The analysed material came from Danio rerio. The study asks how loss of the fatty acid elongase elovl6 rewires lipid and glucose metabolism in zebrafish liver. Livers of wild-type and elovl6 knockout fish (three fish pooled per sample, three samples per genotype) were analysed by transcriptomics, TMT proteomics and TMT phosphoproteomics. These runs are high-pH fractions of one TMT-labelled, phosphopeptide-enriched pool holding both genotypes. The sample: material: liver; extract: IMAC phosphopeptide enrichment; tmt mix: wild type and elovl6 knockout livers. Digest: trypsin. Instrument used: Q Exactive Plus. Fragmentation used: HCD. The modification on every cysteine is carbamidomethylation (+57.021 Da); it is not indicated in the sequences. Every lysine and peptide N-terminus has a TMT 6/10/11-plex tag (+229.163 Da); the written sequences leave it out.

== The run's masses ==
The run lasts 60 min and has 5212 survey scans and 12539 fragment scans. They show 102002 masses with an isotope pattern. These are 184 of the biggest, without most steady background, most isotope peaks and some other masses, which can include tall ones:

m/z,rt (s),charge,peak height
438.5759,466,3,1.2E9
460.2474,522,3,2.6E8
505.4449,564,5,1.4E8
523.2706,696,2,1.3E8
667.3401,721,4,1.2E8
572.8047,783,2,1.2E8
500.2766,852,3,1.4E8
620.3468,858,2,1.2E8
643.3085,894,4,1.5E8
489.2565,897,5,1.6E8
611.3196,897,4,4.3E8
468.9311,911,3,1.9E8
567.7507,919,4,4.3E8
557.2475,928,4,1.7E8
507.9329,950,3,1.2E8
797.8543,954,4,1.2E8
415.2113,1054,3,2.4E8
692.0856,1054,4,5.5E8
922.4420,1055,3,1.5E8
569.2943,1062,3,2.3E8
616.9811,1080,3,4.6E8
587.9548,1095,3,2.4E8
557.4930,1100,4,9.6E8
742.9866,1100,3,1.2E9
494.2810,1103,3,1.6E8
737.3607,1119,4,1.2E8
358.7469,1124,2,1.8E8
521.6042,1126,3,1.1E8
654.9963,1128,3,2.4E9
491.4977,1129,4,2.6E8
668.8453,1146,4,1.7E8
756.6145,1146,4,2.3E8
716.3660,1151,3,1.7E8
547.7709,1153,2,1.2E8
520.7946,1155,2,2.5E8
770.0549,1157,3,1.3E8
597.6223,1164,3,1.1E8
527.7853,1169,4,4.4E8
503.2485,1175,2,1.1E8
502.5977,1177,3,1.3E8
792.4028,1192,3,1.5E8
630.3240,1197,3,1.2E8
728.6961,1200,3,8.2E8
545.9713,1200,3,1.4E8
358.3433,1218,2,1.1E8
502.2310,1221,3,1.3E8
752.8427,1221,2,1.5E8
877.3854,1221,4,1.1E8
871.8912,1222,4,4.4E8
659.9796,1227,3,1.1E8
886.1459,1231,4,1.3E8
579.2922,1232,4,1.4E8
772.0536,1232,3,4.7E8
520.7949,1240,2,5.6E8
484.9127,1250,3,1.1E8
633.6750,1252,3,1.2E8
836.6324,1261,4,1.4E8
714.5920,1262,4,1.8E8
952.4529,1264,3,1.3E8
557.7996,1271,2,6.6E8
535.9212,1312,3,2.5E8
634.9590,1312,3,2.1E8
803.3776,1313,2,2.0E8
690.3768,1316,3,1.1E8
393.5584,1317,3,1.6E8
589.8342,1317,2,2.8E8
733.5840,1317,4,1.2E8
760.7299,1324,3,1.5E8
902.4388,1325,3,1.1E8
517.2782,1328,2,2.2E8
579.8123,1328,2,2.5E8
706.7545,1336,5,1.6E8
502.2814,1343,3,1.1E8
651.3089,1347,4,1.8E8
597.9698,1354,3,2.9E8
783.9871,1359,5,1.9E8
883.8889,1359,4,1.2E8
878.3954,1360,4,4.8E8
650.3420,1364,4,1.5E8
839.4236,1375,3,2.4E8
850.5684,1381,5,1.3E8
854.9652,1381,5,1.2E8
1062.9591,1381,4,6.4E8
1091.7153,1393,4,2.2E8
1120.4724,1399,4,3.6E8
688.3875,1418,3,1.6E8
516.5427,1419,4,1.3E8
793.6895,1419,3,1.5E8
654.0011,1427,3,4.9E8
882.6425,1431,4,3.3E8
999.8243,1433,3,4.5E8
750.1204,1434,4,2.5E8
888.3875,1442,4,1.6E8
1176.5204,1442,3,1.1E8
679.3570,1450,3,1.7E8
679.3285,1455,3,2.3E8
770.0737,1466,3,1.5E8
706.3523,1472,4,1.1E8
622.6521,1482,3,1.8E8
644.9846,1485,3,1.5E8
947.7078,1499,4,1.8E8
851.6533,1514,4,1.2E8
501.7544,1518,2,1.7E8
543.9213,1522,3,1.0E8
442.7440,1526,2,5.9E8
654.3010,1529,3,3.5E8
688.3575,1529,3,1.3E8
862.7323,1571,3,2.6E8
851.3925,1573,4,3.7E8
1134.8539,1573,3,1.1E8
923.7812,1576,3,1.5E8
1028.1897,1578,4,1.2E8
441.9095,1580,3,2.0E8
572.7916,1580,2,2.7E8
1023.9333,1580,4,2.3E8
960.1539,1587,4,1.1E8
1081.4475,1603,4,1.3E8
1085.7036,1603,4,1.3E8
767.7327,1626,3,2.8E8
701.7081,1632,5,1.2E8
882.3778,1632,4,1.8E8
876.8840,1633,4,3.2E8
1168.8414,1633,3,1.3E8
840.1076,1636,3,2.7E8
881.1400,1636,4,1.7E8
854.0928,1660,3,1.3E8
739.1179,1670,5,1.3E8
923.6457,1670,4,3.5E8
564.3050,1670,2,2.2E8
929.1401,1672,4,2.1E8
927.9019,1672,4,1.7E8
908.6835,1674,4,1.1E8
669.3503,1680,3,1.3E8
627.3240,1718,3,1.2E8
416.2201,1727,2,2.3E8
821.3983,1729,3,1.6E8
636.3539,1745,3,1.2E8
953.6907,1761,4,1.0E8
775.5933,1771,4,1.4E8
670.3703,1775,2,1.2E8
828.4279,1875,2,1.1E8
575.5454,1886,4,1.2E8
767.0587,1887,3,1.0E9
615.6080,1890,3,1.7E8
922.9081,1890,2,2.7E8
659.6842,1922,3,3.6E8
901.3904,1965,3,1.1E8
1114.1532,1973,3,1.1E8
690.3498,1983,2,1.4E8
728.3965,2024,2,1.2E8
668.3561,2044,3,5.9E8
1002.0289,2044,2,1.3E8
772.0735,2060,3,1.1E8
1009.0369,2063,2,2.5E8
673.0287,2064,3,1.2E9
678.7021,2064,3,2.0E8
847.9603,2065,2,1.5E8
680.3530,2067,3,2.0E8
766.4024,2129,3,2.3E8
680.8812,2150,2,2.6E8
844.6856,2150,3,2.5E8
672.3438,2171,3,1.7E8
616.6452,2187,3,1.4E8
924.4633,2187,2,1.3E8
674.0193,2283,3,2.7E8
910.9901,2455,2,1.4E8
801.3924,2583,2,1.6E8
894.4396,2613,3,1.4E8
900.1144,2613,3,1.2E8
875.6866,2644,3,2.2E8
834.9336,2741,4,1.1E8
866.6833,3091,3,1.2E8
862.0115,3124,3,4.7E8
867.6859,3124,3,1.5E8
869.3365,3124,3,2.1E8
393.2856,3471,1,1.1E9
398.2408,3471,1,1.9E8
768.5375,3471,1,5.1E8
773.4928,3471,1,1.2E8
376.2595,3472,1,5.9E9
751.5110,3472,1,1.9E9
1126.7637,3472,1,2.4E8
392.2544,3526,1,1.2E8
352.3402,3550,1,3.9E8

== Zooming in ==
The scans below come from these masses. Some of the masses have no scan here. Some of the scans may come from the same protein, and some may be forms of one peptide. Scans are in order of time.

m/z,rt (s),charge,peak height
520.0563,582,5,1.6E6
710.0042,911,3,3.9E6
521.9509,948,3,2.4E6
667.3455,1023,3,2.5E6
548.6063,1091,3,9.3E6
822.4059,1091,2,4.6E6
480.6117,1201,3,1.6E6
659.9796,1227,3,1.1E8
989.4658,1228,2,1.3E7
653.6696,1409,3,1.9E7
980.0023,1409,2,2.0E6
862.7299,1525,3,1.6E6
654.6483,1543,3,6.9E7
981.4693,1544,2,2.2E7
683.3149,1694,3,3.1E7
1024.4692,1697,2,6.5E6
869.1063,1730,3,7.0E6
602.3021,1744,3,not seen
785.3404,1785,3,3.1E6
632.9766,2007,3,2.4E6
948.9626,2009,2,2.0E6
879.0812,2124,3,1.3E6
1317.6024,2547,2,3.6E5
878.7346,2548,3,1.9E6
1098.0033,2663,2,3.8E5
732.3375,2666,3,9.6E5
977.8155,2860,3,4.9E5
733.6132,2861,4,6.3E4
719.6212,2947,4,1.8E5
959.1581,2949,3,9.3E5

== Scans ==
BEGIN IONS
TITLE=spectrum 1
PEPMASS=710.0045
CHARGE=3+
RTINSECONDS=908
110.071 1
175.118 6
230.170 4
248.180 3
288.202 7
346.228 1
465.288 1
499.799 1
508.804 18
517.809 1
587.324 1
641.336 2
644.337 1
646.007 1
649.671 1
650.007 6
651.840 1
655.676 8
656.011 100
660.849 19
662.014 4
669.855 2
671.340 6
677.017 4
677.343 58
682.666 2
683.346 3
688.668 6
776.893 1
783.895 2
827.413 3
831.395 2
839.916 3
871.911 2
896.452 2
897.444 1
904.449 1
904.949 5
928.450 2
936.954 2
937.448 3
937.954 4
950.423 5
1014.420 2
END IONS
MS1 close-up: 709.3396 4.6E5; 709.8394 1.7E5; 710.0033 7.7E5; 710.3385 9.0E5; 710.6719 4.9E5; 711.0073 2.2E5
Suggested sequence: no peptide assigned

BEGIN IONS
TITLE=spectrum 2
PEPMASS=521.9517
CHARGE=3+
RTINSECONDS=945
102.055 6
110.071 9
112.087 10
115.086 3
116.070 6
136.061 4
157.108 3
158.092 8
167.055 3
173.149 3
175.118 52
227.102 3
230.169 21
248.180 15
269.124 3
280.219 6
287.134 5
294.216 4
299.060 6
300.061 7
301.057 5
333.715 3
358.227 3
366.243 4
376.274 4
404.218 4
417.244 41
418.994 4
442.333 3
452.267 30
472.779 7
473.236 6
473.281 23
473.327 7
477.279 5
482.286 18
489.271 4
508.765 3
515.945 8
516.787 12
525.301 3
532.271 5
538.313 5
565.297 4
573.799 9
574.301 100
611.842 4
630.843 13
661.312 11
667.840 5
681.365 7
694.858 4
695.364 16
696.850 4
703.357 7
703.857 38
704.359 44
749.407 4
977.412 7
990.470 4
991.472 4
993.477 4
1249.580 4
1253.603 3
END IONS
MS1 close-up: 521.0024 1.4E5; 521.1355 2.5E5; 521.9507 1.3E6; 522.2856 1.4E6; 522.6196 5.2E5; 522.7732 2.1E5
Suggested sequence: KGSGDEDLER
Posterior probability: 99%
Protein: Hepatoma-derived growth factor-related protein 3 (hdgfl3, Q5FVD1)
Assigned peaks:
574.301  b7^2+
175.118  y1
417.244  y3
452.267  b5^2+
230.169  intact tag
695.364  b9^2+
630.843  b8^2+
516.787  b6^2+
661.312  y5
112.087  immonium R-NH3
158.092  y1-NH3
515.945  precursor-H2O^3+
977.412  y9
102.055  immonium E
532.271  y4
287.134  y2-NH3
366.243  b3^2+
294.216  b1^2+
565.297  b7-H2O^2+
157.108  y1-H2O

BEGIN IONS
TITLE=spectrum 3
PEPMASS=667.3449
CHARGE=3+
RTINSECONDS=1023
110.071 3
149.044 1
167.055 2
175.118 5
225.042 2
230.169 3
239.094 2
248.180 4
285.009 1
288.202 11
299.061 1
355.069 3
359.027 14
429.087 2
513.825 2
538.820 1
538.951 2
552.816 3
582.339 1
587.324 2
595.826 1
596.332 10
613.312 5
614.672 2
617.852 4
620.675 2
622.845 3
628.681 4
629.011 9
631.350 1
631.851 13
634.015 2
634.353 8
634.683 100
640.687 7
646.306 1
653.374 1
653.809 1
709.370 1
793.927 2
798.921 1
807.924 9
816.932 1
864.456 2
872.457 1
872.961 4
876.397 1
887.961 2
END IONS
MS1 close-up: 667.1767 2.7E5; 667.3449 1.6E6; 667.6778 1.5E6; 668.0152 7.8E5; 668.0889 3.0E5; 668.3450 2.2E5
Suggested sequence: VKS[Phospho]RDEENSEIR
Posterior probability: 85%
Also possible: another sequence or form (15%)
Protein: Uncharacterized protein isoform X1 (zgc:113423, A0AC58IKK1)
Assigned peaks:
634.683  precursor-H3PO4^3+
288.202  y2
807.924  b10-H3PO4^2+
175.118  y1
230.169  intact tag
513.825  b5-H3PO4^2+
864.456  b11-H3PO4^2+
876.397  y7

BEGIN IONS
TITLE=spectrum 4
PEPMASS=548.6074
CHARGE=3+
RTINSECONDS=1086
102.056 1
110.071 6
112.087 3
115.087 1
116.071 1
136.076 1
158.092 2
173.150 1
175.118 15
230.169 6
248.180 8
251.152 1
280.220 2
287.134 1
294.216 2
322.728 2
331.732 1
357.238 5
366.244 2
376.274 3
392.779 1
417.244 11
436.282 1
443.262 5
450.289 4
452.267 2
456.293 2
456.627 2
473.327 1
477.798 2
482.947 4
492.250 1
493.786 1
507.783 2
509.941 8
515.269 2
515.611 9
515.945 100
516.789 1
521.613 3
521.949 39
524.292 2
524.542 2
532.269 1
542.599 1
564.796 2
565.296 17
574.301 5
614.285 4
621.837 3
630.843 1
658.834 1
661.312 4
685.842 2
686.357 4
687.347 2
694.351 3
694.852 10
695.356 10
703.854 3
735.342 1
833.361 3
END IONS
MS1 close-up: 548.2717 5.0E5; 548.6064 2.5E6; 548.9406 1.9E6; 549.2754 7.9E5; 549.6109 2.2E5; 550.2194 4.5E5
Against scan 2, this peptide measures about 79.97 Da heavier. The peaks in common include scan 2's b1^2+, y1, y3, y4 and y5. Shifted by that mass, divided by the ion's charge: that scan's b5^2+ to 492.250, b7^2+ to 614.285, b9^2+ to 735.342.
Suggested sequence: KGS[Phospho]GDEDLER
Posterior probability: 99%
Protein: Hepatoma-derived growth factor-related protein 3 (hdgfl3, Q5FVD1)
Assigned peaks:
515.945  precursor-H3PO4^3+
565.296  b7-H3PO4^2+
175.118  y1
417.244  y3
230.169  intact tag
443.262  b5-H3PO4^2+
357.238  b3-H3PO4^2+
686.357  b9-H3PO4^2+
661.312  y5
614.285  b7^2+
112.087  immonium R-NH3
621.837  b8-H3PO4^2+
833.361  y7
158.092  y1-NH3
507.783  b6-H3PO4^2+
294.216  b1^2+
322.728  b2^2+
492.250  b5^2+
735.342  b9^2+
102.056  immonium E
542.599  precursor-H2O^3+
287.134  y2-NH3
532.269  y4

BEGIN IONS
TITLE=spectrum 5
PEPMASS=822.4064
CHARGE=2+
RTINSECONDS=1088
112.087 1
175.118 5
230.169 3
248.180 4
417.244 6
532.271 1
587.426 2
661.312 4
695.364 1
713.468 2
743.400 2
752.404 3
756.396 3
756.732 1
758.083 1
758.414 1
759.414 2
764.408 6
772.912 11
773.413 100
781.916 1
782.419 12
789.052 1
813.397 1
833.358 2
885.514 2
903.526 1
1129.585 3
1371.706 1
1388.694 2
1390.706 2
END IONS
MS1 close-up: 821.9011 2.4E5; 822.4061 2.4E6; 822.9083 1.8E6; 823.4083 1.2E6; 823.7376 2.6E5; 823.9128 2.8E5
Same neutral mass as scan 4, at another charge and at about the same time. Shared peaks include that scan's y1, y3, y4, y5 and y7.
Suggested sequence: KGS[Phospho]GDEDLER
Posterior probability: 99%
Protein: Hepatoma-derived growth factor-related protein 3 (hdgfl3, Q5FVD1)
Assigned peaks:
773.413  precursor-H3PO4^2+
417.244  y3
175.118  y1
661.312  y5
230.169  intact tag
1129.585  b7-H3PO4
885.514  b5-H3PO4
713.468  b3-H3PO4
833.358  y7
587.426  b1
532.271  y4
813.397  precursor-H2O^2+
1371.706  b9-H3PO4
112.087  immonium R-NH3

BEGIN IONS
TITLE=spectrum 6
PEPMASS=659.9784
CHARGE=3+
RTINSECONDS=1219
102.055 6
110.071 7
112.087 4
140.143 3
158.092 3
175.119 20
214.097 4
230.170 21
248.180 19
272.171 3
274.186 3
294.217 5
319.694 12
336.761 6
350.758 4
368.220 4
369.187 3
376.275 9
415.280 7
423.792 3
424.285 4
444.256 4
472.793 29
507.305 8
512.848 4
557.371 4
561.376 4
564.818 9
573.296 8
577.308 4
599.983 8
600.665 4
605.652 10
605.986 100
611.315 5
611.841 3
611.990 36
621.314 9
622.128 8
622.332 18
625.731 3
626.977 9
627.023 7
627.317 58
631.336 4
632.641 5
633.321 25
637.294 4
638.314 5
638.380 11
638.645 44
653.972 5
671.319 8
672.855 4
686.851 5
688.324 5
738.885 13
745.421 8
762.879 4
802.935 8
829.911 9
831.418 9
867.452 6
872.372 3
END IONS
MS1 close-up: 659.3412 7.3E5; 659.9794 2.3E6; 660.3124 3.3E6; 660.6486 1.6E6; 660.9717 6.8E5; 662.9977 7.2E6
Suggested sequence: KIEDS[Phospho]DDEM[Oxidation]SVR
Posterior probability: 99%
Protein: M-phase phosphoprotein 8 (mphosph8, B0S768)
Assigned peaks:
627.317  precursor-H3PO4^3+
638.645  precursor-CH4SO^3+
472.793  b4^2+
230.170  intact tag
175.119  y1
622.332  b7-H3PO4^2+
564.818  b6-H3PO4^2+
507.305  b5-H3PO4^2+
573.296  y5-CH4SO
671.319  b7^2+
415.280  b3^2+
102.055  immonium E
653.972  precursor-H2O^3+
294.217  b1^2+
686.851  b8-H3PO4^2+
688.324  y6-CH4SO
444.256  y4-CH4SO
350.758  b2^2+
637.294  y5
112.087  immonium R-NH3
158.092  y1-NH3
274.186  y2

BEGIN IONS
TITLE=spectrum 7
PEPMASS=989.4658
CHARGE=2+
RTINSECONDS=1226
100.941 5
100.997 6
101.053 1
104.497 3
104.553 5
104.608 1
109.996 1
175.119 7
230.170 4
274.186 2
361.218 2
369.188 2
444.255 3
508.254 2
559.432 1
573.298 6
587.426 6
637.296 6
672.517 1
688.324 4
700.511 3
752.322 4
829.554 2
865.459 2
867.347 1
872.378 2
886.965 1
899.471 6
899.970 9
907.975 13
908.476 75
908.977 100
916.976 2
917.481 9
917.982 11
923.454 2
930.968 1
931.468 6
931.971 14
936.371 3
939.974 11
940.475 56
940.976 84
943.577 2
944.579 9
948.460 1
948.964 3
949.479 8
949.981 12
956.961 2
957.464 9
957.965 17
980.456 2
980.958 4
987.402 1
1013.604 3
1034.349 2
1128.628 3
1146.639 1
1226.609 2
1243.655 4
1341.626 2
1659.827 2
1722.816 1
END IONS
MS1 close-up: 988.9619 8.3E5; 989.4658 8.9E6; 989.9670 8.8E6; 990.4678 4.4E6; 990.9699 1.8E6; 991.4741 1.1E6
The same neutral mass as scan 6, at another charge and at about the same time. Recurring here: that scan's y1, y2 and y5.
Suggested sequence: KIEDS[Phospho]DDEM[Oxidation]SVR
Posterior probability: 99%
Protein: M-phase phosphoprotein 8 (mphosph8, B0S768)
Assigned peaks:
940.976  precursor-H3PO4^2+ iso1
940.475  precursor-H3PO4^2+
957.965  precursor-CH4SO^2+ iso1
957.464  precursor-CH4SO^2+
944.579  b4
175.119  y1
637.296  y5
573.298  y5-CH4SO
587.426  b1
752.322  y6
1243.655  b7-H3PO4
230.170  intact tag
688.324  y6-CH4SO
980.958  precursor-NH3^2+
1013.604  b5-H3PO4
1128.628  b6-H3PO4
936.371  y8-H3PO4
444.255  y4-CH4SO
700.511  b2
508.254  y4
829.554  b3
274.186  y2
361.218  y3
1341.626  b7
980.456  precursor-H2O^2+
1034.349  y8
1226.609  b6
559.432  a1
867.347  y7
672.517  a2

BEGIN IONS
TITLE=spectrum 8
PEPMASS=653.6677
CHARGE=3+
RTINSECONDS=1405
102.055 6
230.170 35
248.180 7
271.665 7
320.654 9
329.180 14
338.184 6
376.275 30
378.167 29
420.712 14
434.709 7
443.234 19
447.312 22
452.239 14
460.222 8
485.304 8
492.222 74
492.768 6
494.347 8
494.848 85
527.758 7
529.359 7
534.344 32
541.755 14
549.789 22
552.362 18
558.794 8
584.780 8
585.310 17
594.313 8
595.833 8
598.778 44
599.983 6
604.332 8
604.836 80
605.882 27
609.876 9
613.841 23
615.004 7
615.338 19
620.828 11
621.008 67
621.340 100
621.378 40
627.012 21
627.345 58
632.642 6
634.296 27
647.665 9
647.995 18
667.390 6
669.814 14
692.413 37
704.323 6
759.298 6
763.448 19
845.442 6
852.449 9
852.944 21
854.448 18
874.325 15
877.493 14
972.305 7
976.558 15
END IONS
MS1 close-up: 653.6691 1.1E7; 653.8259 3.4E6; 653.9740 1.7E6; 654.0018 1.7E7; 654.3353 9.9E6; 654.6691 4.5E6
Suggested sequence: S[Phospho]RSDIDVNAASSAK
Posterior probability: 70%
Also possible: SRS[Phospho]DIDVNAASSAK (25%)
Protein: CLIP-associating protein 1a isoform X1 (clasp1a, A0AB32TUP5)
Assigned peaks (top candidate):
621.340  precursor-H3PO4^3+ iso1
492.222  b6^2+
621.008  precursor-H3PO4^3+
598.778  b8^2+
621.378  y4
692.413  y5
230.170  intact tag
534.344  y3
376.275  y1
378.167  b4^2+
634.296  b9^2+
447.312  y2
549.789  b8-H3PO4^2+
443.234  b6-H3PO4^2+
763.448  y6
647.995  precursor-NH3^3+
585.310  b9-H3PO4^2+
976.558  y8
669.814  b10^2+
877.493  y7
541.755  b7^2+
329.180  b4-H3PO4^2+
620.828  b10-H3PO4^2+
647.665  precursor-H2O^3+
320.654  b3^2+
434.709  b5^2+
271.665  b3-H3PO4^2+
492.768  b7-H3PO4^2+
704.323  b11-H2O^2+

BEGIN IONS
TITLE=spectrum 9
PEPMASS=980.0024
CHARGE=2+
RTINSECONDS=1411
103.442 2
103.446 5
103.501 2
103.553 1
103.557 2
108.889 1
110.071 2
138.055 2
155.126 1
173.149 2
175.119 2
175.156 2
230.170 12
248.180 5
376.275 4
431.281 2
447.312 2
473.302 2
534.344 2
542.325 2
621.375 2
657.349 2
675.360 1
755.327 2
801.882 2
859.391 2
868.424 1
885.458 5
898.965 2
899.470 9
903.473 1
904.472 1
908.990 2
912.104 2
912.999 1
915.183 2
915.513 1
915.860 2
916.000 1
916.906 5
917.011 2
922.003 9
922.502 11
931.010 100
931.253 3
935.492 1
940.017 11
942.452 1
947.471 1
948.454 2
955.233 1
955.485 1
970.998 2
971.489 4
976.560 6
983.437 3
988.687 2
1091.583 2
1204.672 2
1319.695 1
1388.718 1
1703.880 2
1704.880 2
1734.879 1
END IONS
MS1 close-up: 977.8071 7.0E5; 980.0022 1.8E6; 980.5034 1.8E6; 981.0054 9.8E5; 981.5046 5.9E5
Suggested sequence: SRS[Phospho]DIDVNAASSAK
Posterior probability: 95%
Protein: CLIP-associating protein 1a isoform X1 (clasp1a, A0AB32TUP5)
Assigned peaks:
931.010  precursor-H3PO4^2+
230.170  intact tag
976.560  y8
885.458  b6-H3PO4
376.275  y1
971.489  precursor-NH3^2+
983.437  b6
970.998  precursor-H2O^2+
1204.672  y10
621.375  y4
755.327  b4
657.349  b4-H3PO4
534.344  y3
473.302  b2
542.325  b3-H3PO4
447.312  y2
1091.583  y9
1319.695  y11
1388.718  y12-H3PO4

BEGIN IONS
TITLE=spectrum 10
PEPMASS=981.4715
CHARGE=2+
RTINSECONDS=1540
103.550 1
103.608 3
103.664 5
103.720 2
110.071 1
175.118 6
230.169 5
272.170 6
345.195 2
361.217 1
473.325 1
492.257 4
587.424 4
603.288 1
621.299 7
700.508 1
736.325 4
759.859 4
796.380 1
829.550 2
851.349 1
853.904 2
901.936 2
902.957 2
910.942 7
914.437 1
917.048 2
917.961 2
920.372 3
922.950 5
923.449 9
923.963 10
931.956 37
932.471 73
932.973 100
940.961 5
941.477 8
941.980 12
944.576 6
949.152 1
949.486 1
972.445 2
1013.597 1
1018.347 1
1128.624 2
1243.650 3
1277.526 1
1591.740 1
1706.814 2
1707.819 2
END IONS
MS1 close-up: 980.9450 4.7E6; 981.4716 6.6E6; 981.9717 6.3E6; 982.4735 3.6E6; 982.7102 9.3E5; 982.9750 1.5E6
Compared with scan 7, this peptide measures about 15.99 Da lighter. The peaks in common include scan 7's b1, b2, b3, b4, y1 and y3. Moved by the same mass: that scan's y4 to 492.257, y5 to 621.299, y6 to 736.325, y7 to 851.349, y8 to 1018.347.
Suggested sequence: KIEDS[Phospho]DDEMSVR
Posterior probability: 99%
Protein: M-phase phosphoprotein 8 (mphosph8, B0S768)
Assigned peaks:
932.973  precursor-H3PO4^2+ iso1
932.471  precursor-H3PO4^2+
621.299  y5
175.118  y1
944.576  b4
230.169  intact tag
736.325  y6
492.257  y4
587.424  b1
920.372  y8-H3PO4
1243.650  b7-H3PO4
1128.624  b6-H3PO4
829.550  b3
851.349  y7
603.288  y5-H2O
700.508  b2
1013.597  b5-H3PO4
1277.526  y11-H3PO4
1018.347  y8
361.217  y3

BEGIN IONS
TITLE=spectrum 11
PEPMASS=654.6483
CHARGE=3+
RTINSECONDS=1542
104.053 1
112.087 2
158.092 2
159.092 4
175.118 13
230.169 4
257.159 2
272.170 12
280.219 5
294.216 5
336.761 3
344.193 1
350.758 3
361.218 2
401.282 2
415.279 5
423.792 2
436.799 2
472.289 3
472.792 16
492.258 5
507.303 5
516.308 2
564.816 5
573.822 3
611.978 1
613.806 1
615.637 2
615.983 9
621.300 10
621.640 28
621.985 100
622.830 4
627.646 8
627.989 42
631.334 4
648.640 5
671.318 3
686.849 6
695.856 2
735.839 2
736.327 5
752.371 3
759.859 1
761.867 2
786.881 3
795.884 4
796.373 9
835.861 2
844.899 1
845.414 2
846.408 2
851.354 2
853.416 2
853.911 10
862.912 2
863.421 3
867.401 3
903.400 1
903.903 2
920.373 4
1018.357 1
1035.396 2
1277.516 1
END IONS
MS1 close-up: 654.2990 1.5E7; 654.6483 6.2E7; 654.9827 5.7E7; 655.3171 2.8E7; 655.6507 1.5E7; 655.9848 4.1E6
The same neutral mass as scan 10, at another charge and at about the same time. Recurring here: scan 10's y1, y3, y4, y5, y6, y7 and y8.
Suggested sequence: KIEDS[Phospho]DDEMSVR
Posterior probability: 99%
Protein: M-phase phosphoprotein 8 (mphosph8, B0S768)
Assigned peaks:
621.985  precursor-H3PO4^3+
472.792  b4^2+
175.118  y1
621.300  y5
686.849  b8-H3PO4^2+
415.279  b3^2+
294.216  b1^2+
736.327  y6
564.816  b6-H3PO4^2+
648.640  precursor-H2O^3+
492.258  y4
507.303  b5-H3PO4^2+
795.884  b10-H3PO4^2+
920.373  y8-H3PO4
230.169  intact tag
350.758  b2^2+
752.371  b9-H3PO4^2+
671.318  b7^2+
735.839  b8^2+
845.414  b11-H3PO4^2+
158.092  y1-NH3
112.087  immonium R-NH3
361.218  y3
851.354  y7
835.861  b10-H2O^2+
257.159  y2-NH3
1035.396  y9-H3PO4
344.193  y3-NH3
613.806  b6^2+
1277.516  y11-H3PO4
1018.357  y8
104.053  immonium M

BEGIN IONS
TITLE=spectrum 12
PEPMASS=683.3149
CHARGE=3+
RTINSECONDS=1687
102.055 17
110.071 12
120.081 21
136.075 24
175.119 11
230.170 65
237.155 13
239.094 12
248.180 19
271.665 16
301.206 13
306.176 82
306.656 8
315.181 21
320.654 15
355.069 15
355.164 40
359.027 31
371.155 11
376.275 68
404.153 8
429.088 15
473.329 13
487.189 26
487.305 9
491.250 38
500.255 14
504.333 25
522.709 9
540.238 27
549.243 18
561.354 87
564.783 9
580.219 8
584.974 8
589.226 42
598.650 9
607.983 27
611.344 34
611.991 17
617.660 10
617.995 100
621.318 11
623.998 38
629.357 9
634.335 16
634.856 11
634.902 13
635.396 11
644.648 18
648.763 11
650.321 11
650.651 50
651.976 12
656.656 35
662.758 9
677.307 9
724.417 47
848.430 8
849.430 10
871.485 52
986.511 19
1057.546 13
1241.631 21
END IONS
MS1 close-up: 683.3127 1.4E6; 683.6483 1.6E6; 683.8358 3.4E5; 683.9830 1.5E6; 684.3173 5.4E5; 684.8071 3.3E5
Suggested sequence: SRS[Phospho]S[Phospho]PSADFYGQK
Posterior probability: 75%
Also possible: S[Phospho]RSS[Phospho]PSADFYGQK (20%)
Protein: Protein Shroom2 isoform X1 (shroom2a, A0A8M6YZQ7)
Assigned peaks (top candidate):
561.354  y3
376.275  y1
230.170  intact tag
871.485  y5
650.651  precursor-H3PO4^3+
724.417  y4
589.226  b8^2+
355.164  b4-H3PO4^2+
540.238  b8-H3PO4^2+
487.189  b6-H2O^2+
504.333  y2
136.075  immonium Y
120.081  immonium F
1241.631  y9
986.511  y6
271.665  b3-H3PO4^2+
320.654  b3^2+
237.155  b2^2+
1057.546  y7
621.318  y9^2+
371.155  int. PSAD
487.305  y2-NH3
677.307  precursor-H2O^3+
522.709  b7-H2O^2+
662.758  b9^2+
404.153  b4^2+
580.219  b8-H2O^2+

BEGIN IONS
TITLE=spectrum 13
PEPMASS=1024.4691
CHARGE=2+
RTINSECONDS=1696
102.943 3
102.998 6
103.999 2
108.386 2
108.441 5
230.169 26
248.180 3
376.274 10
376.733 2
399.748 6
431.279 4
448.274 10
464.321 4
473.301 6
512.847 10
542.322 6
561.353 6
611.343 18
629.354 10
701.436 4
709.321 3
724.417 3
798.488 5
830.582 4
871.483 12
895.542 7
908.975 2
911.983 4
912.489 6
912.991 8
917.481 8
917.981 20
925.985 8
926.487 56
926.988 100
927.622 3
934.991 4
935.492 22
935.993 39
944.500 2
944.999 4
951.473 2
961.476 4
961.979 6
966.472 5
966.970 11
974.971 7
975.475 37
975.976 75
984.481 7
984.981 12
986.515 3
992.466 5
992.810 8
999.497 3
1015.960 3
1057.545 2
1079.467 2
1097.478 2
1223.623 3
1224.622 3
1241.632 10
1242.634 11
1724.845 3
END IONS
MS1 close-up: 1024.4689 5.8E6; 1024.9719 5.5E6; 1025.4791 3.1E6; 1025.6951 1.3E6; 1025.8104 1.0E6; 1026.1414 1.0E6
Suggested sequence: SRS[Phospho]S[Phospho]PSADFYGQK
Posterior probability: 60%
Also possible: SRSS[Phospho]PS[Phospho]ADFYGQK (15%); SRS[Phospho]SPS[Phospho]ADFYGQK (10%); S[Phospho]RSS[Phospho]PSADFYGQK (10%)
Protein: Protein Shroom2 isoform X1 (shroom2a, A0A8M6YZQ7)
Assigned peaks (top candidate):
975.976  precursor-H3PO4^2+ iso1
975.475  precursor-H3PO4^2+
230.169  intact tag
871.483  y5
1242.634  y9 iso1
1241.632  y9
376.274  y1
561.353  y3
542.322  b3-H3PO4
473.301  b2
724.417  y4
986.515  y6
1015.960  precursor-NH3^2+
1224.622  y9-H2O iso1
1223.623  y9-H2O
709.321  b4-H3PO4
1079.467  b8-H3PO4
1057.545  y7

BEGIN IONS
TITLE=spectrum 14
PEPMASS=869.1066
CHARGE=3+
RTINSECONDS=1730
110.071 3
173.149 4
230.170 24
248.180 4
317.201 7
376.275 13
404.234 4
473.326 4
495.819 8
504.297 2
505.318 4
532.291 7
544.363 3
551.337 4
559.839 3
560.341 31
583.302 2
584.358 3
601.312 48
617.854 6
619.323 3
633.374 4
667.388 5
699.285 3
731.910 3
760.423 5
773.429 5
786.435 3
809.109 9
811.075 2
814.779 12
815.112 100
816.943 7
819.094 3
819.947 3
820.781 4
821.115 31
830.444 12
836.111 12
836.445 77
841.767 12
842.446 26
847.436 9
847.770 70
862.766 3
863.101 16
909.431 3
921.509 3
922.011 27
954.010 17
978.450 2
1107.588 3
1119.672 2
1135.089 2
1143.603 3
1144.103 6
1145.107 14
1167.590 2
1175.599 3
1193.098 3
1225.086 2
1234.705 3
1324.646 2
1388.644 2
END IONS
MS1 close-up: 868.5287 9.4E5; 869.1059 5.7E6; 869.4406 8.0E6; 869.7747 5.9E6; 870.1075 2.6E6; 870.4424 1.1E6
Suggested sequence: SSQS[Phospho]PISM[Oxidation]EVDEKQEK
Posterior probability: 99%
Protein: M-phase phosphoprotein 8 (mphosph8, B0S768)
Assigned peaks:
836.445  precursor-H3PO4^3+
847.770  precursor-CH4SO^3+
601.312  b4-H3PO4
560.341  y5^2+
922.011  y12-CH4SO^2+
230.170  intact tag
954.010  y12^2+
863.101  precursor-H2O^3+
376.275  y1
495.819  y4^2+
317.201  b1
532.291  b3
617.854  y6^2+
667.388  y7^2+
505.318  y2
551.337  y5-H2O^2+
633.374  y3
404.234  b2
909.431  b6
1234.705  y6
699.285  b4
731.910  y8^2+
1388.644  b11-H3PO4
504.297  a3
978.450  b7-H2O
1119.672  y5

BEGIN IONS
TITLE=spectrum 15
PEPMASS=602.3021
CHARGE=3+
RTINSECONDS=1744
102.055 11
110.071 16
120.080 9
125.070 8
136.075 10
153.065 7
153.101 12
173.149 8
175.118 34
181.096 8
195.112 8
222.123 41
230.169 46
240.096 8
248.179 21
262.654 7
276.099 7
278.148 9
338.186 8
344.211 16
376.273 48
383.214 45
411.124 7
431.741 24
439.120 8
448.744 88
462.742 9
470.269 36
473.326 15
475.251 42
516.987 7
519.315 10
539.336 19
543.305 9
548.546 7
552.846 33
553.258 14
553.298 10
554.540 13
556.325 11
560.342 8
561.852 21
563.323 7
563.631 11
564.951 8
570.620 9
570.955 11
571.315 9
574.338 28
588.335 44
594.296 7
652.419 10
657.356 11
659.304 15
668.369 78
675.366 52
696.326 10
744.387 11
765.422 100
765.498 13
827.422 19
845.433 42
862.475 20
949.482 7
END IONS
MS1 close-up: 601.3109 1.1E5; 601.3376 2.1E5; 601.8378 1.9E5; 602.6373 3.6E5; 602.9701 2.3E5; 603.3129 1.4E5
Suggested sequence: NMISST[Phospho]PPPTPPTR
Posterior probability: 55%
Also possible: NMISS[Phospho]TPPPTPPTR (45%)
Protein: Protein Shroom2 isoform X1 (shroom2a, A0A8M6YZQ7)
Assigned peaks (top candidate):
765.422  y7
668.369  y6
675.366  b4
230.169  intact tag
383.214  y7^2+
588.335  b3
475.251  b2
845.433  b6-H3PO4
470.269  y4
175.118  y1
431.741  y8^2+
862.475  y8
344.211  b1
744.387  b5-H2O
657.356  b4-H2O
571.315  y5
560.342  a3
195.112  int. PP

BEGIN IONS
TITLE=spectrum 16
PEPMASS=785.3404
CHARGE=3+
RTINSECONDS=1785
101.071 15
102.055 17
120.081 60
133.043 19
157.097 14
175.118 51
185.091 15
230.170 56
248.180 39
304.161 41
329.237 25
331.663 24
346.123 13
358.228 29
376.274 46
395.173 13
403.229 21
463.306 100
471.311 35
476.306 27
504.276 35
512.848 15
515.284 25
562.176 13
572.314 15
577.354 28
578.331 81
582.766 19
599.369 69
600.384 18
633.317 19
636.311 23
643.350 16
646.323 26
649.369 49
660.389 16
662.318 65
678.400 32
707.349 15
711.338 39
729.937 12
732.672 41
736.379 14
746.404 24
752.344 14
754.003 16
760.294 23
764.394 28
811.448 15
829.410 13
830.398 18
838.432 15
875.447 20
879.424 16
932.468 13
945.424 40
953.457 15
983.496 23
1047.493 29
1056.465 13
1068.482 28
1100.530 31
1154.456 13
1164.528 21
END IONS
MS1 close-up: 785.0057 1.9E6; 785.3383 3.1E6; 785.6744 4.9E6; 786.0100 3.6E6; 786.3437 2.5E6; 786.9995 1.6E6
Suggested sequence: VFTTCDDNQDS[Phospho]QETVER selected as M+1
Posterior probability: 95%
Protein: M-phase phosphoprotein 8 (mphosph8, B0S768)
Assigned peaks:
120.081  immonium F
230.170  intact tag
175.118  y1
304.161  y2
945.424  y8-H3PO4
504.276  y4
678.400  b4
577.354  b3
1068.482  b7
476.306  b2
329.237  b1
403.229  y3
633.317  y5
133.043  immonium C(cam)
830.398  y7-H3PO4
102.055  immonium E
660.389  b4-H2O
101.071  immonium Q
953.457  b6
838.432  b5
752.344  precursor-H3PO4^3+

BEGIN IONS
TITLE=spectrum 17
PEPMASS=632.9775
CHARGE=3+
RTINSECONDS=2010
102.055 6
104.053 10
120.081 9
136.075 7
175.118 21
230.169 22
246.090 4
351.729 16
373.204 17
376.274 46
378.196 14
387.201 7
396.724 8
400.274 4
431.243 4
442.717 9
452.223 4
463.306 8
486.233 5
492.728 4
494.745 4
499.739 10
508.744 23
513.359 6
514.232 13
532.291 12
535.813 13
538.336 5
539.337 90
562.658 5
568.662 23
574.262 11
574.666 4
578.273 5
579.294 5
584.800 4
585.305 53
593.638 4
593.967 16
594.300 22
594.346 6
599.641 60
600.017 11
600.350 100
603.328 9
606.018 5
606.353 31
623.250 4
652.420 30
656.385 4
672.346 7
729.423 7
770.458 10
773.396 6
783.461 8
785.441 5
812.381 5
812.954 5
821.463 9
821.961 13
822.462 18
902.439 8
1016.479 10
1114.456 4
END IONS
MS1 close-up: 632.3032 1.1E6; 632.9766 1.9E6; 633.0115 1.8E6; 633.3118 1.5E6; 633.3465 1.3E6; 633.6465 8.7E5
Suggested sequence: SNTAS[Phospho]TENMLYK
Posterior probability: 85%
Also possible: SNTAST[Phospho]ENMLYK (10%)
Protein: Protein Shroom2 isoform X1 (shroom2a, A0A8M6YZQ7)
Assigned peaks (top candidate):
539.337  y2
376.274  y1
652.420  y3
230.169  intact tag
532.291  b3
1016.479  b8-H3PO4
104.053  immonium M
603.328  b4
783.461  y4
902.439  b7-H3PO4
672.346  b5-H3PO4
136.075  immonium Y
773.396  b6-H3PO4
102.055  immonium E
1114.456  b8
431.243  b2

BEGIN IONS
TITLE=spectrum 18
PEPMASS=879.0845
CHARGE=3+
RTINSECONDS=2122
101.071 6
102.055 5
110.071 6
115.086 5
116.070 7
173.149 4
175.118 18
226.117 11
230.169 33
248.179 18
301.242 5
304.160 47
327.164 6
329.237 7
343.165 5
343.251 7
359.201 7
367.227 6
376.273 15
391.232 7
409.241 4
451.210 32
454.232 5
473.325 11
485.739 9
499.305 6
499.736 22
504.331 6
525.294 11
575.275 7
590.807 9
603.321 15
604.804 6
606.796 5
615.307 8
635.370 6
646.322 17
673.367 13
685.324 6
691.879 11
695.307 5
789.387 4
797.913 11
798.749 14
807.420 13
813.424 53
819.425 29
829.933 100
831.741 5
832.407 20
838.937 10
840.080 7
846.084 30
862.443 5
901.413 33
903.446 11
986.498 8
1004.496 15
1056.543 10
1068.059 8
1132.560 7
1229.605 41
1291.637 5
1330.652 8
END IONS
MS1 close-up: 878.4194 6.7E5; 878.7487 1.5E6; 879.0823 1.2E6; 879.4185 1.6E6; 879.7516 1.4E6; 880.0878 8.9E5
Suggested sequence: VTS[Phospho]FS[Phospho]EPDKIHEVGADER selected as M+1
Posterior probability: 55%
Also possible: VT[Phospho]SFS[Phospho]EPDKIHEVGADER selected as M+1 (30%); another sequence or form (15%)
Protein: Protein Shroom2 isoform X1 (shroom2a, A0A8M6YZQ7)
Assigned peaks (top candidate):
304.160  y2
230.169  intact tag
846.084  precursor-H3PO4^3+
175.118  y1
691.879  y10^2+
797.913  y12^2+
329.237  b1
110.071  immonium H
499.305  b3-H3PO4
862.443  y13^2+
102.055  immonium E
301.242  a1

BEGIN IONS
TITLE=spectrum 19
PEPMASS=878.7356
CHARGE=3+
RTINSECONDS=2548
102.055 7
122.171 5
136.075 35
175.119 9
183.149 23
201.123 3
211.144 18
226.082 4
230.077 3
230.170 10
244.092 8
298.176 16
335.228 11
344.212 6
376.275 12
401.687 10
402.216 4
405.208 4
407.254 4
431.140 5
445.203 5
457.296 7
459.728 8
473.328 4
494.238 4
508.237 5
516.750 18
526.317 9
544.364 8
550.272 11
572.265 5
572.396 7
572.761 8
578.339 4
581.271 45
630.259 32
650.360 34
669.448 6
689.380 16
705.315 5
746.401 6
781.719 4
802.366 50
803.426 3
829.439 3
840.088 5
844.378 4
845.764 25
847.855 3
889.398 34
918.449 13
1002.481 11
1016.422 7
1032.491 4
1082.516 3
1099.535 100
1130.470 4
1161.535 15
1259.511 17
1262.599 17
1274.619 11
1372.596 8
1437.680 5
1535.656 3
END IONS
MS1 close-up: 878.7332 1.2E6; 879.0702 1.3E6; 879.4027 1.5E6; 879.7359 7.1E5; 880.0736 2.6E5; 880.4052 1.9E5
Suggested sequence: NLS[Phospho]YGGDNELYPLSPGNETER
Posterior probability: 99%
Protein: Oxysterol-binding protein (osbpl5, E7FGK0)
Assigned peaks:
1099.535  y10
802.366  y7
136.075  immonium Y
889.398  y8
183.149  int. PL-CO
211.144  int. PL
1259.511  b9
1262.599  y11
689.380  b4-H3PO4
298.176  int. PLS
1161.535  b9-H3PO4
918.449  b7-H3PO4
550.272  y10^2+
1274.619  b10-H3PO4
1002.481  y9
401.687  y7^2+
230.170  intact tag
175.119  y1
526.317  b3-H3PO4
244.092  int. NE
1372.596  b10
457.296  b2
102.055  immonium E
1016.422  b7
746.401  b5-H3PO4
344.212  b1
1437.680  b11-H3PO4
705.315  y6
445.203  y8^2+
405.208  y3
226.082  int. NE-H2O
844.378  b5
1032.491  b8-H3PO4
1130.470  b8
1082.516  y10-NH3
201.123  int. LS
230.077  int. DN
803.426  b6-H3PO4
1535.656  b11

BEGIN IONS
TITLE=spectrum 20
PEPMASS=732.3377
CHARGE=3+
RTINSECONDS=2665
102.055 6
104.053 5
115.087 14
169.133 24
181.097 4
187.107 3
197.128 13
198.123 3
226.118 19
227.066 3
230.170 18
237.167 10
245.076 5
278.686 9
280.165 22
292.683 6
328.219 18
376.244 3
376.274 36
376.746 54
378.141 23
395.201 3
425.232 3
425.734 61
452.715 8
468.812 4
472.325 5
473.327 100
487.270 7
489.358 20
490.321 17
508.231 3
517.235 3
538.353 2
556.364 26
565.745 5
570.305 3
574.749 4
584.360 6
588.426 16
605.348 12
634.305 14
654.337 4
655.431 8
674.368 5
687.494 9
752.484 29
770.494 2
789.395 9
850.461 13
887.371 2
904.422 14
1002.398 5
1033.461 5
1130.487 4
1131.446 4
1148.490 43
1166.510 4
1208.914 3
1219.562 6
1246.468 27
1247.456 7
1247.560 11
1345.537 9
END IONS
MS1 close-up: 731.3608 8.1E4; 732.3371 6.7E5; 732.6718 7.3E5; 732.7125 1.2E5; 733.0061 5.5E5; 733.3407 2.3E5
Suggested sequence: FIDS[Phospho]DDEDVPVT[Phospho]PK
Posterior probability: 99%
Protein: M-phase phosphoprotein 8 (mphosph8, B0S768)
Assigned peaks:
473.327  y2
425.734  y5^2+
376.746  y5-H3PO4^2+
1148.490  b8-H3PO4
376.274  y1
752.484  y5-H3PO4
1246.468  b8
556.364  y3-H3PO4
169.133  int. VP-CO
378.141  int. PVT[Phospho]
328.219  y4-H3PO4^2+
230.170  intact tag
490.321  b2
904.422  b6-H3PO4
197.128  int. VP
850.461  y5
605.348  b3
1247.560  b9-H3PO4
237.167  y2^2+
1345.537  b9
278.686  y3-H3PO4^2+
789.395  b5-H3PO4
655.431  y4-H3PO4
102.055  immonium E
1002.398  b6
1033.461  b7-H3PO4
245.076  int. DE
674.368  b4-H3PO4
654.337  y3
1131.446  b7
227.066  int. DE-H2O
887.371  b5

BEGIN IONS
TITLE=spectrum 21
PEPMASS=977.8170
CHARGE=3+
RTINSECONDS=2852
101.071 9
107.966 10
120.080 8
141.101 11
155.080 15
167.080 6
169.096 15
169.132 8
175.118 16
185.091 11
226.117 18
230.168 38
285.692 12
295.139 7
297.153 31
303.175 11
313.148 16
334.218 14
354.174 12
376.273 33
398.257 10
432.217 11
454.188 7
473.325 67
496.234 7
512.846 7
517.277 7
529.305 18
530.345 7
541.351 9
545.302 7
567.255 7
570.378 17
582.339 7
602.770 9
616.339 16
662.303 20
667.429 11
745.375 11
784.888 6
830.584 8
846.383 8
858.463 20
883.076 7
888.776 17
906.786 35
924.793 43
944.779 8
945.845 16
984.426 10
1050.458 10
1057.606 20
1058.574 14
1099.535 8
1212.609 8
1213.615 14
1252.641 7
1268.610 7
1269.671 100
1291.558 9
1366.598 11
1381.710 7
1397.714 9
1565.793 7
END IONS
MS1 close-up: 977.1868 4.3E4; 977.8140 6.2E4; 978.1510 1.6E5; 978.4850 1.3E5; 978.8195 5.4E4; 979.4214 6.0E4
Suggested sequence: VS[Phospho]PSPSGETASGPAQPNTVLEALEQR
Posterior probability: 98%
Protein: Coiled-coil and C2 domain-containing protein 1B (cc2d1b, A0A0R4ILN1)
Assigned peaks:
1269.671  y11
230.168  intact tag
297.153  int. PAQ
662.303  b4-H2O
858.463  y7
226.117  int. GPA
616.339  y5
175.118  y1
313.148  int. PNT
1058.574  y9
354.174  int. GPAQ
745.375  y6
303.175  y2
432.217  y3
1366.598  b12
1050.458  b8
398.257  b2-H3PO4
1397.714  y12
101.071  immonium Q
1291.558  b11-H2O
846.383  b6-H2O
545.302  y4
1252.641  y11-NH3
582.339  b4-H3PO4
1268.610  b12-H3PO4
496.234  b2
295.139  int. PNT-H2O

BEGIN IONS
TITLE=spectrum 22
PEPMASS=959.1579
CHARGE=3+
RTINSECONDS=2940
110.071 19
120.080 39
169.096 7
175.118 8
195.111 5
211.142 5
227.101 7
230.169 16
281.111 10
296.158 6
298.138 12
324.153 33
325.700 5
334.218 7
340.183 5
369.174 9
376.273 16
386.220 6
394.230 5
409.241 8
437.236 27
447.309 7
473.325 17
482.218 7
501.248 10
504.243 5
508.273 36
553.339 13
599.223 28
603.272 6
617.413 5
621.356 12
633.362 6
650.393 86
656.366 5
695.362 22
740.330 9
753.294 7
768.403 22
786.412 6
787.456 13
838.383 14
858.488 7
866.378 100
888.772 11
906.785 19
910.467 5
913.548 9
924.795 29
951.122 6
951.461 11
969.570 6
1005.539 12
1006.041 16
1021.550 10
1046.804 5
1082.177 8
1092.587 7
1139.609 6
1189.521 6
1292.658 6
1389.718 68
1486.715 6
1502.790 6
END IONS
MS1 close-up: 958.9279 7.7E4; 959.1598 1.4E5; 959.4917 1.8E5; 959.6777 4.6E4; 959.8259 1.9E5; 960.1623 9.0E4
Suggested sequence: SS[Phospho]DPGLPPELALPAEAYAHPPPLAR
Posterior probability: 60%
Also possible: S[Phospho]SDPGLPPELALPAEAYAHPPPLAR (40%)
Protein: Multifunctional protein CAD (cad, U3JAV8)
Assigned peaks (top candidate):
866.378  b6
650.393  y6
1389.718  y13
508.273  int. PPELA
324.153  int. PPE
599.223  b3
437.236  int. LPPE
695.362  y13^2+
768.403  b6-H3PO4
110.071  immonium H
230.169  intact tag
1006.041  y19^2+ iso1
838.383  a6
787.456  y7
553.339  y5
298.138  int. PAE
1005.539  y19^2+
621.356  int. PPELAL
501.248  b3-H3PO4
1021.550  y9
369.174  int. PAEA
175.118  y1
1092.587  y10
858.488  y8
227.101  int. PE
169.096  int. PA
753.294  b5
1292.658  y12
1502.790  y14
1486.715  b12
386.220  b2-H3PO4
633.362  y6-NH3
1189.521  b9
603.272  int. PAEAYA
340.183  int. PEL
211.142  int. LP
195.111  int. PP
325.700  y6^2+
394.230  y7^2+

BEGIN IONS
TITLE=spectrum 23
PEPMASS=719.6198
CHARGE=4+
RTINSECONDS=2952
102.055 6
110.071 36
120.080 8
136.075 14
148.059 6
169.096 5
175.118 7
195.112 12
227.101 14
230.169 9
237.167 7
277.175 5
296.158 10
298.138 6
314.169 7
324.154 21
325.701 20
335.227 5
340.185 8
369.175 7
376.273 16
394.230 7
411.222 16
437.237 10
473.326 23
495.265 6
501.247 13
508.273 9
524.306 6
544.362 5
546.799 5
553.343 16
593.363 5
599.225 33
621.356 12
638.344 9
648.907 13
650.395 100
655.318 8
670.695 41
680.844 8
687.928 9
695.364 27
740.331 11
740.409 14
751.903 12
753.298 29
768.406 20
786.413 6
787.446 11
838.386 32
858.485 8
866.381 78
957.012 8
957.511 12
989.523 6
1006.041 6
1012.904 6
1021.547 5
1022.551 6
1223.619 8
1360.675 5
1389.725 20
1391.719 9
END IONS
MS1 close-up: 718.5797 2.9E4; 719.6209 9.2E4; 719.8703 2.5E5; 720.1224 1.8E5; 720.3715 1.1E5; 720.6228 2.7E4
Suggested sequence: SS[Phospho]DPGLPPELALPAEAYAHPPPLAR
Posterior probability: 60%
Also possible: S[Phospho]SDPGLPPELALPAEAYAHPPPLAR (40%)
Protein: Multifunctional protein CAD (cad, U3JAV8)
Assigned peaks (top candidate):
650.395  y6
866.381  b6
670.695  y19^3+
110.071  immonium H
599.225  b3
838.386  a6
753.298  b5
695.364  y13^2+
324.154  int. PPE
325.701  y6^2+
1389.725  y13
768.406  b6-H3PO4
553.343  y5
411.222  int. PELA
227.101  int. PE
136.075  immonium Y
501.247  b3-H3PO4
195.112  int. PP
751.903  y14^2+
957.511  y18^2+ iso1
621.356  int. PPELAL
787.446  y7
437.237  int. LPPE
296.158  int. ELA-H2O
508.273  int. PPELA
230.169  intact tag
638.344  y18^3+
340.185  int. PEL
655.318  b5-H3PO4
858.485  y8
957.012  y18^2+
175.118  y1
314.169  int. ELA
369.175  int. PAEA
394.230  y7^2+
298.138  int. PAE
524.306  int. PELAL
1022.551  y9 iso1
102.055  immonium E
169.096  int. PA
546.799  y10^2+
1021.547  y9
277.175  y5^2+

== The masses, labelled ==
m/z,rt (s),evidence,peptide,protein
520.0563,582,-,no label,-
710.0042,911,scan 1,no label,-
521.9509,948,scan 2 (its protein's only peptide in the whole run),KGSGDEDLER,hdgfl3 (rests on one peptide)
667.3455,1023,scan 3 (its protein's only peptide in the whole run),VKS[Phospho]RDEENSEIR,Uncharacterized protein isoform X1 (A0AC58IKK1) (rests on one peptide)
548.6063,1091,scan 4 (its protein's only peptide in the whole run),KGS[Phospho]GDEDLER,hdgfl3 (rests on one peptide)
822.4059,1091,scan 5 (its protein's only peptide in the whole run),KGS[Phospho]GDEDLER,hdgfl3 (rests on one peptide)
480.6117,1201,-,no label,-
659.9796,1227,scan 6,KIEDS[Phospho]DDEM[Oxidation]SVR,mphosph8
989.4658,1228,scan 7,KIEDS[Phospho]DDEM[Oxidation]SVR,mphosph8
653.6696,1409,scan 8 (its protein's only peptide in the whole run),S[Phospho]RSDIDVNAASSAK (site uncertain),clasp1a (rests on one peptide)
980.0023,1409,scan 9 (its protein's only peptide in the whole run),SRS[Phospho]DIDVNAASSAK,clasp1a (rests on one peptide)
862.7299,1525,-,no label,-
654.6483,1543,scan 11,KIEDS[Phospho]DDEMSVR,mphosph8
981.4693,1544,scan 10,KIEDS[Phospho]DDEMSVR,mphosph8
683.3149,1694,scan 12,SRS[Phospho]S[Phospho]PSADFYGQK (site uncertain),shroom2a
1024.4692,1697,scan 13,SRS[Phospho]S[Phospho]PSADFYGQK (site uncertain),shroom2a
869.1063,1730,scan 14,SSQS[Phospho]PISM[Oxidation]EVDEKQEK,mphosph8
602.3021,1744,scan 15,NMISST[Phospho]PPPTPPTR (site uncertain),shroom2a
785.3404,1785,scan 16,VFTTCDDNQDS[Phospho]QETVER selected as M+1,mphosph8
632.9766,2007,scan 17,SNTAS[Phospho]TENMLYK (site uncertain),shroom2a
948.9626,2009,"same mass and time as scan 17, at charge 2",SNTAS[Phospho]TENMLYK (site uncertain),shroom2a
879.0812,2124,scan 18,VTS[Phospho]FS[Phospho]EPDKIHEVGADER selected as M+1 (site uncertain),shroom2a
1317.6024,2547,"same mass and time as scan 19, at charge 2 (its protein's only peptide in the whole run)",NLS[Phospho]YGGDNELYPLSPGNETER,osbpl5 (rests on one peptide)
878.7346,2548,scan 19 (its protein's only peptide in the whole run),NLS[Phospho]YGGDNELYPLSPGNETER,osbpl5 (rests on one peptide)
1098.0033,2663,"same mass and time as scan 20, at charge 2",FIDS[Phospho]DDEDVPVT[Phospho]PK,mphosph8
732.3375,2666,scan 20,FIDS[Phospho]DDEDVPVT[Phospho]PK,mphosph8
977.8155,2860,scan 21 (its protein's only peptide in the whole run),VS[Phospho]PSPSGETASGPAQPNTVLEALEQR,cc2d1b (rests on one peptide)
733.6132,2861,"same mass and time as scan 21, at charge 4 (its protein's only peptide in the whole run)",VS[Phospho]PSPSGETASGPAQPNTVLEALEQR,cc2d1b (rests on one peptide)
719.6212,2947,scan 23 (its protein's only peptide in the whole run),SS[Phospho]DPGLPPELALPAEAYAHPPPLAR (site uncertain),cad (rests on one peptide)
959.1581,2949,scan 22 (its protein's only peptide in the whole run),SS[Phospho]DPGLPPELALPAEAYAHPPPLAR (site uncertain),cad (rests on one peptide)

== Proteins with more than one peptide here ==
- Scans 6, 7, 10, 11, 14, 16 and 20: 4 peptides of M-phase phosphoprotein 8 (mphosph8, B0S768). These scans cover residues 119-130, 173-186, 456-471 and 591-607 of its 946 residues.
- Scans 12, 13, 15, 17 and 18: 4 peptides of Protein Shroom2 isoform X1 (shroom2a, A0A8M6YZQ7). These scans cover residues 283-294, 368-381, 876-893 and 1035-1047 of its 1717 residues.